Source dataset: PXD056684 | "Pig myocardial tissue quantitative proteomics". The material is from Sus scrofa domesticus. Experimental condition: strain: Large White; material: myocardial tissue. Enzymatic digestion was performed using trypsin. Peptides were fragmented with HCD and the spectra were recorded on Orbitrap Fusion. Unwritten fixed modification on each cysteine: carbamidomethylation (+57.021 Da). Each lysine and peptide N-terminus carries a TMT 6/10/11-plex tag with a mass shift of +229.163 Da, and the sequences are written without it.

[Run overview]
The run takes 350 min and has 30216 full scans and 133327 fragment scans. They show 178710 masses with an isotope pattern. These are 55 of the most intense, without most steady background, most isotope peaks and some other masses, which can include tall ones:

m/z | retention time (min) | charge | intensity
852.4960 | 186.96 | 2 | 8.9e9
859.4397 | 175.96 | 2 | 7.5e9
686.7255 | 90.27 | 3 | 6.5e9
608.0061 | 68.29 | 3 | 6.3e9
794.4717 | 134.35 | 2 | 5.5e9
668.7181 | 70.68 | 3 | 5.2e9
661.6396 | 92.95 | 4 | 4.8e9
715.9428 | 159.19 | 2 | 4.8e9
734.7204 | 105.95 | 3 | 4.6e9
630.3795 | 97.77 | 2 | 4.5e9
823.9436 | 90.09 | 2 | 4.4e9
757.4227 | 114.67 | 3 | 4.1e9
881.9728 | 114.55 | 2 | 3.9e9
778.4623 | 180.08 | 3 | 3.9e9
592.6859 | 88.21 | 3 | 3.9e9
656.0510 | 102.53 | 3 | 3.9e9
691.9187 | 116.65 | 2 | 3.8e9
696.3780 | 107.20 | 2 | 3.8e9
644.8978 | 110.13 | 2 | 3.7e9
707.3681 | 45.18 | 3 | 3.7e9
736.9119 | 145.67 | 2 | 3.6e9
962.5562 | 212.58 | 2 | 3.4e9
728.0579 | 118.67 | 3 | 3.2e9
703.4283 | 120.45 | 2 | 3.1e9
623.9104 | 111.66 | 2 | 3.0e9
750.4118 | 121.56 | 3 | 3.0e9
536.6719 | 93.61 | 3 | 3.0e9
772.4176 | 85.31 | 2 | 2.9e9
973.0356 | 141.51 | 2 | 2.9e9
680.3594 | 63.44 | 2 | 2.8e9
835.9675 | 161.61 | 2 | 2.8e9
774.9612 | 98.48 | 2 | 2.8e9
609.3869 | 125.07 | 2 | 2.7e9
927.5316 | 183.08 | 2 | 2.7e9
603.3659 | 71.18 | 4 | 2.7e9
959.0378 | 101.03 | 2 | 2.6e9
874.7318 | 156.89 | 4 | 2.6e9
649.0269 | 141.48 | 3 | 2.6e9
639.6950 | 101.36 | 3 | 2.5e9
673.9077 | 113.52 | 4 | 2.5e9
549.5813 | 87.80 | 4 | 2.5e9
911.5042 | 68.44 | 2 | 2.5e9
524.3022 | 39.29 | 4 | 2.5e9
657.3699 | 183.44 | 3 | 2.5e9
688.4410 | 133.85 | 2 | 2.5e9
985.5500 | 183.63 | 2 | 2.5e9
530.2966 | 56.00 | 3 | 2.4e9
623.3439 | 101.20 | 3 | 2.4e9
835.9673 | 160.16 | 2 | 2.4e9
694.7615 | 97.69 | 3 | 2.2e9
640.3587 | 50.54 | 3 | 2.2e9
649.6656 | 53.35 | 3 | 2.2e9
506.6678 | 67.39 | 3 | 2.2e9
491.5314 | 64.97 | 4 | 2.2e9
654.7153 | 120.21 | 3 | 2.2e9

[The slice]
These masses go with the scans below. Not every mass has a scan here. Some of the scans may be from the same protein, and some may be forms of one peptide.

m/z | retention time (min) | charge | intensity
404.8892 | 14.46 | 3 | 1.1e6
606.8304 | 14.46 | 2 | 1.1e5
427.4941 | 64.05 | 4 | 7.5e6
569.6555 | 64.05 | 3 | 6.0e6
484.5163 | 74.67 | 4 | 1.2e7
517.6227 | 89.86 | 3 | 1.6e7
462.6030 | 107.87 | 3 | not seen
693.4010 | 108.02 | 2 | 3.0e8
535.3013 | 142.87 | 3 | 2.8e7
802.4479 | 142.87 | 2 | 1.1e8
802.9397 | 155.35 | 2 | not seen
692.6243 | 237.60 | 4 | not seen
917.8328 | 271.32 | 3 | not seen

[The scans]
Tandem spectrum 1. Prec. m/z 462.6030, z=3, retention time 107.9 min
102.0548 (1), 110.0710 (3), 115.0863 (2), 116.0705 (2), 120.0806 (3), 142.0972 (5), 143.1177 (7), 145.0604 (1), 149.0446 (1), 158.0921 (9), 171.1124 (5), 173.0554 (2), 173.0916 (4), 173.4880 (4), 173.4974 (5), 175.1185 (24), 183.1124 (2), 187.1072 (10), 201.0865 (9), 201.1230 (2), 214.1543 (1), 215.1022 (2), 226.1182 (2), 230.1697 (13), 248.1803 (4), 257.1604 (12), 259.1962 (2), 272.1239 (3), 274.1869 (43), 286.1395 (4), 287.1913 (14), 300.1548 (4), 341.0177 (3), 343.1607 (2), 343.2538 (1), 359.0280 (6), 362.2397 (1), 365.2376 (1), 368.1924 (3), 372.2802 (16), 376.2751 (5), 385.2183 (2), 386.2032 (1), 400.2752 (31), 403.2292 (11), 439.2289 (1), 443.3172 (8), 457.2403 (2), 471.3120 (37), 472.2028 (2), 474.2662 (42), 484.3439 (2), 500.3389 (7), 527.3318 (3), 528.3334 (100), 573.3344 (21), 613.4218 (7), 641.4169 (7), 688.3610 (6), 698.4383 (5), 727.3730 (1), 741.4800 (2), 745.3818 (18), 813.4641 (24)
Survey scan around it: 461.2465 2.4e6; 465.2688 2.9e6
Candidates, best first:
- GLAGLGDVAEVR (99%)
Source protein: Alpha-1,4 glucan phosphorylase (A0A8D0MYY3)
Fragment matches: immonium E = 102.0548; int GL-28 = 143.1177; int GD-28 = 145.0604; y1-17 = 158.0921; int GL = 171.1124; int GD = 173.0554; int AE-28 = 173.0916; y1 = 175.1185; int DV-28 = 187.1072; int AE = 201.0865; int DV = 215.1022; whole tag = 230.1697; y2-17 = 257.1604; a1 = 259.1962; int GDV = 272.1239; y2 = 274.1869; int LGD = 286.1395; b1 = 287.1913; int VAE = 300.1548; int GLGD = 343.1607; a2 = 372.2802; y3-18 = 385.2183; y3-17 = 386.2032; b2 = 400.2752; y3 = 403.2292; a3 = 443.3172; y4-17 = 457.2403; b3 = 471.3120; y4 = 474.2662; a4 = 500.3389; b4 = 528.3334; y5 = 573.3344; a5 = 613.4218; b5 = 641.4169; y6 = 688.3610; b6 = 698.4383; y7-18 = 727.3730; y7 = 745.3818; b7 = 813.4641

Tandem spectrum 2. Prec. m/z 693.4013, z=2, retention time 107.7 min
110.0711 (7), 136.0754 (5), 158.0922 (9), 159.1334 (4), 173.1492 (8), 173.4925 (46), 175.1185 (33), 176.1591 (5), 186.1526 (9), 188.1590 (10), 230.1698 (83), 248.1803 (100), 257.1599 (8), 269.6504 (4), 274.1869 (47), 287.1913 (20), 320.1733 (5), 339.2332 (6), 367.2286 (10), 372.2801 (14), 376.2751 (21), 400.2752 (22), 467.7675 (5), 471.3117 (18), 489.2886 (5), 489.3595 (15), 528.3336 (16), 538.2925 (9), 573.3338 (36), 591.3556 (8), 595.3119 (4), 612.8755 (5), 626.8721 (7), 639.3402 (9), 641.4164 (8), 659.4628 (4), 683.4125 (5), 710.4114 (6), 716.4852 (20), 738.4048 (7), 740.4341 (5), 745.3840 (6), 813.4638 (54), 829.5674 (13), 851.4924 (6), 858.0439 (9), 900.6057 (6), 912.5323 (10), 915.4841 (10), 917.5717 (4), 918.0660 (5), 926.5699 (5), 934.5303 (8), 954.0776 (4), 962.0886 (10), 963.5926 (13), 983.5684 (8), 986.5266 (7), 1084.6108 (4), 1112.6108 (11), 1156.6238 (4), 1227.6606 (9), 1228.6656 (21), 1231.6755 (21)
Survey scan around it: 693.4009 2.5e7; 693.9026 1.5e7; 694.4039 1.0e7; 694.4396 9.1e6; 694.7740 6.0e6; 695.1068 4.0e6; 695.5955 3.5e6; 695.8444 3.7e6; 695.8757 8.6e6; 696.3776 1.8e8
Same neutral mass as scan 1, in a different charge state and at about the same time. Shared peaks include scan 1's b3, b4, b5, b7, y1, y2, y5 and y7.
Candidates, best first:
- GLAGLGDVAEVR (99%)
Source protein: Alpha-1,4 glucan phosphorylase (A0A8D0MYY3)
Fragment matches: y1-17 = 158.0922; y1 = 175.1185; whole tag = 230.1698; y2-17 = 257.1599; y2 = 274.1869; b1 = 287.1913; a2 = 372.2801; b2 = 400.2752; b3 = 471.3117; b4 = 528.3336; y5 = 573.3338; b5 = 641.4164; y7 = 745.3840; b7 = 813.4638; b8 = 912.5323; y9 = 915.4841; b9 = 983.5684; y10 = 986.5266; a10 = 1084.6108; b10 = 1112.6108

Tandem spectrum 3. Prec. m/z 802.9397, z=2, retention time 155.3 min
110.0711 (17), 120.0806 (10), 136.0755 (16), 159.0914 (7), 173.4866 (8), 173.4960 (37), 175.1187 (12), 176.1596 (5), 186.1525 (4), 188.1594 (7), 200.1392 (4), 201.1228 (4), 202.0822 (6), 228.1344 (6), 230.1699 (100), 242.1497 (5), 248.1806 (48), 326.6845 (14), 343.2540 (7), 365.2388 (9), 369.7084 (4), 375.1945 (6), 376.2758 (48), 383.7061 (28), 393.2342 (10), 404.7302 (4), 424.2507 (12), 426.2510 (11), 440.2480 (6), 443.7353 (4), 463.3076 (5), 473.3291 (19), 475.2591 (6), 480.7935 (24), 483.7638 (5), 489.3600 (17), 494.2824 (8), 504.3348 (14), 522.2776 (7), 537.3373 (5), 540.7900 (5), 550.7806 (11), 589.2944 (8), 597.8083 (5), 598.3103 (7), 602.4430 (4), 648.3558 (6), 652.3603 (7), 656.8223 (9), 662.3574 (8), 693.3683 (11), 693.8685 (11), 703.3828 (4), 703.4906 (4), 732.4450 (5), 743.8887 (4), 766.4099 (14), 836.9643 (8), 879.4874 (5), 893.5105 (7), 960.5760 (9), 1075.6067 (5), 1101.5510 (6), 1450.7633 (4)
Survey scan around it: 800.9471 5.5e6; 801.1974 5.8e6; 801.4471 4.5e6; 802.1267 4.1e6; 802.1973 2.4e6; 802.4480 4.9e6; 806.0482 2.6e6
Candidates, best first:
- YEFGIFN[Deamidated]QK (90%)
Source protein: Alpha-1,4 glucan phosphorylase (A0A8D0MYY3)
Fragment matches: immonium F = 120.0806; immonium Y = 136.0755; whole tag = 230.1699; a1 = 365.2388; y1 = 376.2758; b1 = 393.2342; a2 = 494.2824; y2 = 504.3348; b2 = 522.2776; y8-17^2 = 598.3103; b7 = 1101.5510

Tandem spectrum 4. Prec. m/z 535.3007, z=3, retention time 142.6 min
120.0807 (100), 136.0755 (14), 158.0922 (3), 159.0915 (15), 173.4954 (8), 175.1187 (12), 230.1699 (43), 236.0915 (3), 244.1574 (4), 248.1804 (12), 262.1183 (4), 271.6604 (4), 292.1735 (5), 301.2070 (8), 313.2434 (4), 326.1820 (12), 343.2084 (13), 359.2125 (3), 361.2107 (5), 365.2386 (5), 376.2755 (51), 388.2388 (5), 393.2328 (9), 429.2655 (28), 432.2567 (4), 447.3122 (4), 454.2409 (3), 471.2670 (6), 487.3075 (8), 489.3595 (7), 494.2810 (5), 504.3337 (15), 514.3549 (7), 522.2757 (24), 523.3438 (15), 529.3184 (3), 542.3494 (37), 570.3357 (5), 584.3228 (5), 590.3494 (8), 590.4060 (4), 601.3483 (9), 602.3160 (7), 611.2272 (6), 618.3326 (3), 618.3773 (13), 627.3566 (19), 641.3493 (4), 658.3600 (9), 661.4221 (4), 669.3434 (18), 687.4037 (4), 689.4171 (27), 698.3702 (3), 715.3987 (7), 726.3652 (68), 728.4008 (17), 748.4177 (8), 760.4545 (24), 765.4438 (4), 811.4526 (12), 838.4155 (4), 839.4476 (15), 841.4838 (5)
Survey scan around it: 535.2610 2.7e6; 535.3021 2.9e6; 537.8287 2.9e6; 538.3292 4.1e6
Against scan 3, the neutral mass is about 0.98 Da lighter. The peaks in common include that scan's b1, b2, y1 and y2.
Candidates, best first:
- YEFGIFNQK (99%)
Source protein: Alpha-1,4 glucan phosphorylase (A0A8D0MYY3)
Fragment matches: immonium F = 120.0807; immonium Y = 136.0755; whole tag = 230.1699; y2-17^2 = 244.1574; int FN = 262.1183; a1 = 365.2386; y1 = 376.2755; b1 = 393.2328; y2-17 = 487.3075; a2 = 494.2810; y2 = 504.3337; b2 = 522.2757; y3-17 = 601.3483; y3 = 618.3773; a3 = 641.3493; b3 = 669.3434; a4 = 698.3702; b4 = 726.3652; y4-17 = 748.4177; y4 = 765.4438; a5 = 811.4526; b5 = 839.4476

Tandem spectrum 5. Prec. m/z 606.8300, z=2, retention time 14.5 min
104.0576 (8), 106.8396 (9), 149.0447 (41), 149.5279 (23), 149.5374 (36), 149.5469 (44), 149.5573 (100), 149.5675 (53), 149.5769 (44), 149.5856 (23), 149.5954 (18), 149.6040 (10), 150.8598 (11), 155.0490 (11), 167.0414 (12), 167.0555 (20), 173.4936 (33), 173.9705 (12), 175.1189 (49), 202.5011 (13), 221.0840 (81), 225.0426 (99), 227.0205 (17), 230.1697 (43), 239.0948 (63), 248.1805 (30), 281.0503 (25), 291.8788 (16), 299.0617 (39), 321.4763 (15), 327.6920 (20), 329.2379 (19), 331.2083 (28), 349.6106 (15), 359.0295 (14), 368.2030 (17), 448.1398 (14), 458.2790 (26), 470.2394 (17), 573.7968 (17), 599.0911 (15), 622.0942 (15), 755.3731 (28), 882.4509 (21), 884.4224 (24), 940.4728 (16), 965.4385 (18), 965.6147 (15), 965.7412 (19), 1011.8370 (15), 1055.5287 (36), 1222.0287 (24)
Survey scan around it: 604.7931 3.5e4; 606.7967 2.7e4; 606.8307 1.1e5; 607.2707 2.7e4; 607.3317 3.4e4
Candidates, best first:
- VEHSAEGVR (99%)
Source protein: Alpha-1,4 glucan phosphorylase (A0A8D0MYY3)
Fragment matches: y1 = 175.1189; whole tag = 230.1697; b1 = 329.2379; y3 = 331.2083; b5-18^2 = 368.2030; b2 = 458.2790; b7^2 = 470.2394; y7 = 755.3731; b6 = 882.4509; y8 = 884.4224

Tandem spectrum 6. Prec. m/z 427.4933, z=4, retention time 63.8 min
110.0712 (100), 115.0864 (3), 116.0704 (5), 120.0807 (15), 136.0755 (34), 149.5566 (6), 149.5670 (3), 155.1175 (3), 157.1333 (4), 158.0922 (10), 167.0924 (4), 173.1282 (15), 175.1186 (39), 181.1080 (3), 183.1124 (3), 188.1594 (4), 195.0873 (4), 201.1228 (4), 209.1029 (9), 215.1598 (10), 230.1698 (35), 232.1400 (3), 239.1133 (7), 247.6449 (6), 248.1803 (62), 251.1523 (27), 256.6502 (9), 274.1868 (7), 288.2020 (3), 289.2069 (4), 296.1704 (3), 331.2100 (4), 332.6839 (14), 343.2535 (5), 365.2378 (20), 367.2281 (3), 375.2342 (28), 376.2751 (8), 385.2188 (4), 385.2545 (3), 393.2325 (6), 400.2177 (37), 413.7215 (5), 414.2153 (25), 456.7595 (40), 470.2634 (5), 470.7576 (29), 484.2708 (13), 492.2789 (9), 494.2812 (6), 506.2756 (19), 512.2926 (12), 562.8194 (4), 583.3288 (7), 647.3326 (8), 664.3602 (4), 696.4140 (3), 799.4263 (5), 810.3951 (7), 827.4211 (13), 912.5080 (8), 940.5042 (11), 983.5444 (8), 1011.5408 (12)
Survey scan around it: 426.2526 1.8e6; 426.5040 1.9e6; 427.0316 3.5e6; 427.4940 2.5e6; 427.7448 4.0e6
Candidates, best first:
- RDYYLALAHTVR (99%)
Source protein: Alpha-1,4 glucan phosphorylase (A0A8D0MYY3)
Fragment matches: immonium H = 110.0712; immonium Y = 136.0755; y1-17 = 158.0922; int TV-28 = 173.1282; y1 = 175.1186; int AH-28 = 181.1080; int TV-18 = 183.1124; int TV = 201.1228; int AH = 209.1029; whole tag = 230.1698; int HT = 239.1133; y4-18^2 = 247.6449; b2^2 = 251.1523; y4^2 = 256.6502; y2 = 274.1868; b3^2 = 332.6839; y3 = 375.2342; b4^2 = 414.2153; b5^2 = 470.7576; b2-17 = 484.2708; y4-18 = 494.2812; b6^2 = 506.2756; y4 = 512.2926; b7^2 = 562.8194; y5 = 583.3288; b3-17 = 647.3326; b3 = 664.3602; y6 = 696.4140; a4 = 799.4263; b4-17 = 810.3951; b4 = 827.4211; a5 = 912.5080; b5 = 940.5042; a6 = 983.5444; b6 = 1011.5408

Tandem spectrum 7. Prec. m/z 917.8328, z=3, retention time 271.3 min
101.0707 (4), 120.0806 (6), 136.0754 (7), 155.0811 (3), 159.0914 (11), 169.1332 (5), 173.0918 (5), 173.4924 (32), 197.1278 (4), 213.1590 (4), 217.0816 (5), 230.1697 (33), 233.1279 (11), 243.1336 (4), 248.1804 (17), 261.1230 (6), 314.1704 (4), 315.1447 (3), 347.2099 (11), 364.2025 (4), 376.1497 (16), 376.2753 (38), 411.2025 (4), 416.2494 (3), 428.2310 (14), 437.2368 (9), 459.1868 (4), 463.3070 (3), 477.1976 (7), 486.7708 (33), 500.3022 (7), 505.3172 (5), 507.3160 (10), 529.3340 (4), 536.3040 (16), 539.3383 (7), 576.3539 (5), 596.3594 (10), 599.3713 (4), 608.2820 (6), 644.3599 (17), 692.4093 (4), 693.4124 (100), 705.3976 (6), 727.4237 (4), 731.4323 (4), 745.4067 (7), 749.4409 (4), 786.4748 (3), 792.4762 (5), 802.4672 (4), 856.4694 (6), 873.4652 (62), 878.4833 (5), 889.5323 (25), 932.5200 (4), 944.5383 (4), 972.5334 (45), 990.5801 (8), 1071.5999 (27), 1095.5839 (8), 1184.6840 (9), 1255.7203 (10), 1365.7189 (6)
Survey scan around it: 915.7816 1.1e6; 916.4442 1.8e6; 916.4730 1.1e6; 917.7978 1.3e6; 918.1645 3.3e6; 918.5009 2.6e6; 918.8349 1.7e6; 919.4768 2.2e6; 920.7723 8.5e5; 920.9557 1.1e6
Candidates, best first:
- WLDTQVVLAMPYDTPVPGYK (99%)
Source protein: Alpha-1,4 glucan phosphorylase (A0A8D0MYY3)
Fragment matches: immonium Q = 101.0707; immonium Y = 136.0754; int PG = 155.0811; immonium W = 159.0914; int PV-28 = 169.1332; int PV = 197.1278; int VL = 213.1590; int DT = 217.0816; whole tag = 230.1697; int PY-28 = 233.1279; int PY = 261.1230; y4^2 = 347.2099; int PYD = 376.1497; y1 = 376.2753; b1 = 416.2494; int PYDT = 477.1976; b2 = 529.3340; y2 = 539.3383; y3 = 596.3594; b3 = 644.3599; y4 = 693.4124; b4 = 745.4067; y5 = 792.4762; b5 = 873.4652; y6 = 889.5323; a6 = 944.5383; b6 = 972.5334; y7 = 990.5801; b7 = 1071.5999; b8 = 1184.6840; b9 = 1255.7203; y10 = 1365.7189

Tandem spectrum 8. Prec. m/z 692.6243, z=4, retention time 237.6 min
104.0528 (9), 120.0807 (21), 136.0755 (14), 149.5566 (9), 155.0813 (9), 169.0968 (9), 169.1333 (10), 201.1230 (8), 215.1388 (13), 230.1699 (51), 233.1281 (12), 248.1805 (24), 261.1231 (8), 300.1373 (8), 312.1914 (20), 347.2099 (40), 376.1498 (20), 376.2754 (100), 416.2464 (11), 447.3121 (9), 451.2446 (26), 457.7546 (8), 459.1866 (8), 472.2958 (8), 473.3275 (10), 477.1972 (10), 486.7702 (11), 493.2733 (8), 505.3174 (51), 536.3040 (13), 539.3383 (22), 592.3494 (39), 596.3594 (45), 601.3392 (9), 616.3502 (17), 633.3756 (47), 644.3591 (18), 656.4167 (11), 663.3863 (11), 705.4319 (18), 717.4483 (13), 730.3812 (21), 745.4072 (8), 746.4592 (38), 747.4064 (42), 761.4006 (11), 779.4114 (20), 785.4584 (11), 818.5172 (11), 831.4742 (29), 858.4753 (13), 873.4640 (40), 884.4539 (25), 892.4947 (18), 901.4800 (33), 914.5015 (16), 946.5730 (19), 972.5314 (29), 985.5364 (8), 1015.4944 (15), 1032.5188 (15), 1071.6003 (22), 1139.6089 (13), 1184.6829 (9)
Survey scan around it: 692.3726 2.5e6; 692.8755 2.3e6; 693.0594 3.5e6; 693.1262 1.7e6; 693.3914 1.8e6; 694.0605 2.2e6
Relative to scan 7, the neutral mass is about 15.99 Da heavier. The peaks in common include that scan's b5, b6, b7, b8, y1, y2, y3 and y4^2.
Candidates, best first:
- WLDTQVVLAM[Oxidation]PYDTPVPGYK (99%)
Source protein: Alpha-1,4 glucan phosphorylase (A0A8D0MYY3)
Fragment matches: immonium M = 104.0528; immonium Y = 136.0755; whole tag = 230.1699; y4^2 = 347.2099; int PYD = 376.1498; y1 = 376.2754; b1 = 416.2464; int PYDT = 477.1972; y2 = 539.3383; y3 = 596.3594; b3 = 644.3591; b4 = 745.4072; b5 = 873.4640; b6 = 972.5314; b7 = 1071.6003; b8 = 1184.6829

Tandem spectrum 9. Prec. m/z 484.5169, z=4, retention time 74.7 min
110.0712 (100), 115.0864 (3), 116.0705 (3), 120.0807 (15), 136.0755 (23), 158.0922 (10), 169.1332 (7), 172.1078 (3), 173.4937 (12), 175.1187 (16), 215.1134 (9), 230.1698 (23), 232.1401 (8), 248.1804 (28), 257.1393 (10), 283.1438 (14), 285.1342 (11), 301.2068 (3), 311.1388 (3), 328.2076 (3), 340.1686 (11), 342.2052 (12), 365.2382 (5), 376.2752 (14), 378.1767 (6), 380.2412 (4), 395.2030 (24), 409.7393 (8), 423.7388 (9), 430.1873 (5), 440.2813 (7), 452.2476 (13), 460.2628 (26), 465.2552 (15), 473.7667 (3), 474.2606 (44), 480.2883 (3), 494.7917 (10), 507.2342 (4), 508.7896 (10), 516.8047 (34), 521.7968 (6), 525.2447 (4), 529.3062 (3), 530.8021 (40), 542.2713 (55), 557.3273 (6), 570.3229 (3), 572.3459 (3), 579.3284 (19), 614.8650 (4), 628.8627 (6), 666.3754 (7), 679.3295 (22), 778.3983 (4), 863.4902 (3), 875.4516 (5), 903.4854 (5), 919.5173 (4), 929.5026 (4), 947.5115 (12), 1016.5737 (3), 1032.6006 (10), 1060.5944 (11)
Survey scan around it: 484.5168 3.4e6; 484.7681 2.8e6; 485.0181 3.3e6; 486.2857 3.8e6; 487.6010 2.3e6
Candidates, best first:
- ARPEYTLPVHFYGR (99%)
Source protein: Alpha-1,4 glucan phosphorylase (A0A8D0MYY3)
Fragment matches: immonium H = 110.0712; immonium F = 120.0807; immonium Y = 136.0755; y1-17 = 158.0922; y1 = 175.1187; y2-17 = 215.1134; whole tag = 230.1698; y2 = 232.1401; int HF-28 = 257.1393; int FY-28 = 283.1438; int HF = 285.1342; b1 = 301.2068; int FY = 311.1388; y5^2 = 340.1686; b4^2 = 342.2052; y3-17 = 378.1767; y3 = 395.2030; b5^2 = 423.7388; b2-17 = 440.2813; b6^2 = 474.2606; b7-18^2 = 521.7968; y4-17 = 525.2447; b7^2 = 530.8021; y4 = 542.2713; b8-18^2 = 570.3229; b8^2 = 579.3284; b9^2 = 628.8627; b4-17 = 666.3754; y5 = 679.3295; y6 = 778.3983; y7 = 875.4516; a6 = 919.5173; b6-18 = 929.5026; b6 = 947.5115; a7 = 1032.6006; b7 = 1060.5944

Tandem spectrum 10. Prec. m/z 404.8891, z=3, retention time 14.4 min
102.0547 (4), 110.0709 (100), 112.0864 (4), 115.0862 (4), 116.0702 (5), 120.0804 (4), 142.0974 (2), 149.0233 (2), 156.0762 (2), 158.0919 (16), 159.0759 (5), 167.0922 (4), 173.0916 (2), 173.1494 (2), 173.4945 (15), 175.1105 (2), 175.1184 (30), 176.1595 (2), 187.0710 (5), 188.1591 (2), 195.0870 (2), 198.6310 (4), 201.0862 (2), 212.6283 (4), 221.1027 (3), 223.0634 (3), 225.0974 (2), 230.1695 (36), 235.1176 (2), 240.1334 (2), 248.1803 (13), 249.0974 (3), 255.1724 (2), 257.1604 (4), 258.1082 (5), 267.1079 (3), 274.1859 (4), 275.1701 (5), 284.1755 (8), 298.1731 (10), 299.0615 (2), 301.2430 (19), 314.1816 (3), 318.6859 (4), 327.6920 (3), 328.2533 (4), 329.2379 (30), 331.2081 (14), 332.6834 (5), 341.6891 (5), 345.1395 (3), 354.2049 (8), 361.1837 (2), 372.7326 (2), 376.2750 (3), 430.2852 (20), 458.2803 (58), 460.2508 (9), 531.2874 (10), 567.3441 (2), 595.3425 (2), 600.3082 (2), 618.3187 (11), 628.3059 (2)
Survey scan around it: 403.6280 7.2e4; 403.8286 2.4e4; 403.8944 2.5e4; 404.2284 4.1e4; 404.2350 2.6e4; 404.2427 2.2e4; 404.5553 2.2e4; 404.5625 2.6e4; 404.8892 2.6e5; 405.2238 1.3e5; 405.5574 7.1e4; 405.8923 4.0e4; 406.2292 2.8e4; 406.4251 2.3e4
The same neutral mass as scan 5, at another charge and at about the same time. Shared peaks include that scan's b1, b2, y1 and y3.
Candidates, best first:
- VEHSAEGVR (99%)
Source protein: Alpha-1,4 glucan phosphorylase (A0A8D0MYY3)
Fragment matches: immonium E = 102.0547; immonium H = 110.0709; immonium R-17 = 112.0864; y1-17 = 158.0919; int SA = 159.0759; int AE-28 = 173.0916; y1 = 175.1184; int EG = 187.0710; int AE = 201.0862; int HS = 225.0974; whole tag = 230.1695; int EH-18 = 249.0974; y2-17 = 257.1604; int AEG = 258.1082; int EH = 267.1079; y2 = 274.1859; b3^2 = 298.1731; a1 = 301.2430; y3-17 = 314.1816; b1 = 329.2379; y3 = 331.2081; b4-18^2 = 332.6834; b4^2 = 341.6891; int SAEG = 345.1395; a2 = 430.2852; b2 = 458.2803; y4 = 460.2508; y5 = 531.2874; a3 = 567.3441; b3 = 595.3425; y6-18 = 600.3082; y6 = 618.3187

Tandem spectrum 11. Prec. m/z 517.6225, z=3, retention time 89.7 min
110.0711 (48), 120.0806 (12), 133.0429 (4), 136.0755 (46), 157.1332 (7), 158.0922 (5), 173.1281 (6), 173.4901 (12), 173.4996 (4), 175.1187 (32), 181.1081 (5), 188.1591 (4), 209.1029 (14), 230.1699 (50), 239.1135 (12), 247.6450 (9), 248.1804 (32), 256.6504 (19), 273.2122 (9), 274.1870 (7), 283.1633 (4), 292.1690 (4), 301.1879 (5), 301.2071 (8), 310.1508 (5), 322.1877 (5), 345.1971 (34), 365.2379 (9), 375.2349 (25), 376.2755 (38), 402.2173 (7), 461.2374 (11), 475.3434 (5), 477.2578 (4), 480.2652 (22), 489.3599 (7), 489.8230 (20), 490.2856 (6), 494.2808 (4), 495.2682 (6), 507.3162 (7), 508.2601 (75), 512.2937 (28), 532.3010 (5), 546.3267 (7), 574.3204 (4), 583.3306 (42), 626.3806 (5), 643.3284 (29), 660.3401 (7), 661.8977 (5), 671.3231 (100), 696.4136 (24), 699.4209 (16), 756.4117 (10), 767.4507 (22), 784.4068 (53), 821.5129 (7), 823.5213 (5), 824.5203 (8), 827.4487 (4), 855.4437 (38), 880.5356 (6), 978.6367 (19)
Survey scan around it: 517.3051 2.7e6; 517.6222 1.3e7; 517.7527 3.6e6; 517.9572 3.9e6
Against scan 6, this peptide measures about 156.10 Da lighter. Shared peaks include that scan's y1, y2, y3, y4, y4^2, y5 and y6. Shifted by that mass: that scan's b3 to 508.2601 (b2 here), b4 to 671.3231 (b3 here), b5 to 784.4068 (b4 here), b6 to 855.4437 (b5 here).
Candidates, best first:
- DYYLALAHTVR (99%)
Source protein: Alpha-1,4 glucan phosphorylase (A0A8D0MYY3)
Fragment matches: immonium H = 110.0711; immonium Y = 136.0755; y1-17 = 158.0922; y1 = 175.1187; int AH-28 = 181.1081; int AH = 209.1029; whole tag = 230.1699; int HT = 239.1135; y4-18^2 = 247.6450; y4^2 = 256.6504; y2 = 274.1870; y5-18^2 = 283.1633; y5^2 = 292.1690; int AHT = 310.1508; int LAH = 322.1877; b1 = 345.1971; y3 = 375.2349; a2 = 480.2652; y4-18 = 494.2808; y4-17 = 495.2682; b2 = 508.2601; y4 = 512.2937; y5 = 583.3306; a3 = 643.3284; b3 = 671.3231; y6 = 696.4136; a4 = 756.4117; y7 = 767.4507; b4 = 784.4068; a5 = 827.4487; b5 = 855.4437; y8 = 880.5356

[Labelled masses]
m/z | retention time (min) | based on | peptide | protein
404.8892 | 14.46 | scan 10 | VEHSAEGVR | Alpha-1,4 glucan phosphorylase (A0A8D0MYY3)
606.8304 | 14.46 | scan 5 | VEHSAEGVR | Alpha-1,4 glucan phosphorylase (A0A8D0MYY3)
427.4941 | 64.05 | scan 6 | RDYYLALAHTVR | Alpha-1,4 glucan phosphorylase (A0A8D0MYY3)
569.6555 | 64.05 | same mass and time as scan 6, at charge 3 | RDYYLALAHTVR | Alpha-1,4 glucan phosphorylase (A0A8D0MYY3)
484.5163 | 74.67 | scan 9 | ARPEYTLPVHFYGR | Alpha-1,4 glucan phosphorylase (A0A8D0MYY3)
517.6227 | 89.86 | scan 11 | DYYLALAHTVR | Alpha-1,4 glucan phosphorylase (A0A8D0MYY3)
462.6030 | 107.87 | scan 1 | GLAGLGDVAEVR | Alpha-1,4 glucan phosphorylase (A0A8D0MYY3)
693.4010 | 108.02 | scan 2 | GLAGLGDVAEVR | Alpha-1,4 glucan phosphorylase (A0A8D0MYY3)
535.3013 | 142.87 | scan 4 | YEFGIFNQK | Alpha-1,4 glucan phosphorylase (A0A8D0MYY3)
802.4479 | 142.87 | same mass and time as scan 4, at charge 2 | YEFGIFNQK | Alpha-1,4 glucan phosphorylase (A0A8D0MYY3)
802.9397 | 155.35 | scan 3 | YEFGIFN[Deamidated]QK | Alpha-1,4 glucan phosphorylase (A0A8D0MYY3)
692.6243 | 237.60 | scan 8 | WLDTQVVLAM[Oxidation]PYDTPVPGYK | Alpha-1,4 glucan phosphorylase (A0A8D0MYY3)
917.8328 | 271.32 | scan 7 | WLDTQVVLAMPYDTPVPGYK | Alpha-1,4 glucan phosphorylase (A0A8D0MYY3)

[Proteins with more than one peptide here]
- Scans 1, 2, 3, 4, 5, 6, 7, 8, 9, 10 and 11: 7 peptides of Alpha-1,4 glucan phosphorylase (A0A8D0MYY3). These scans cover residues 18-29, 50-61, 128-136 and 159-201 of its 809 residues.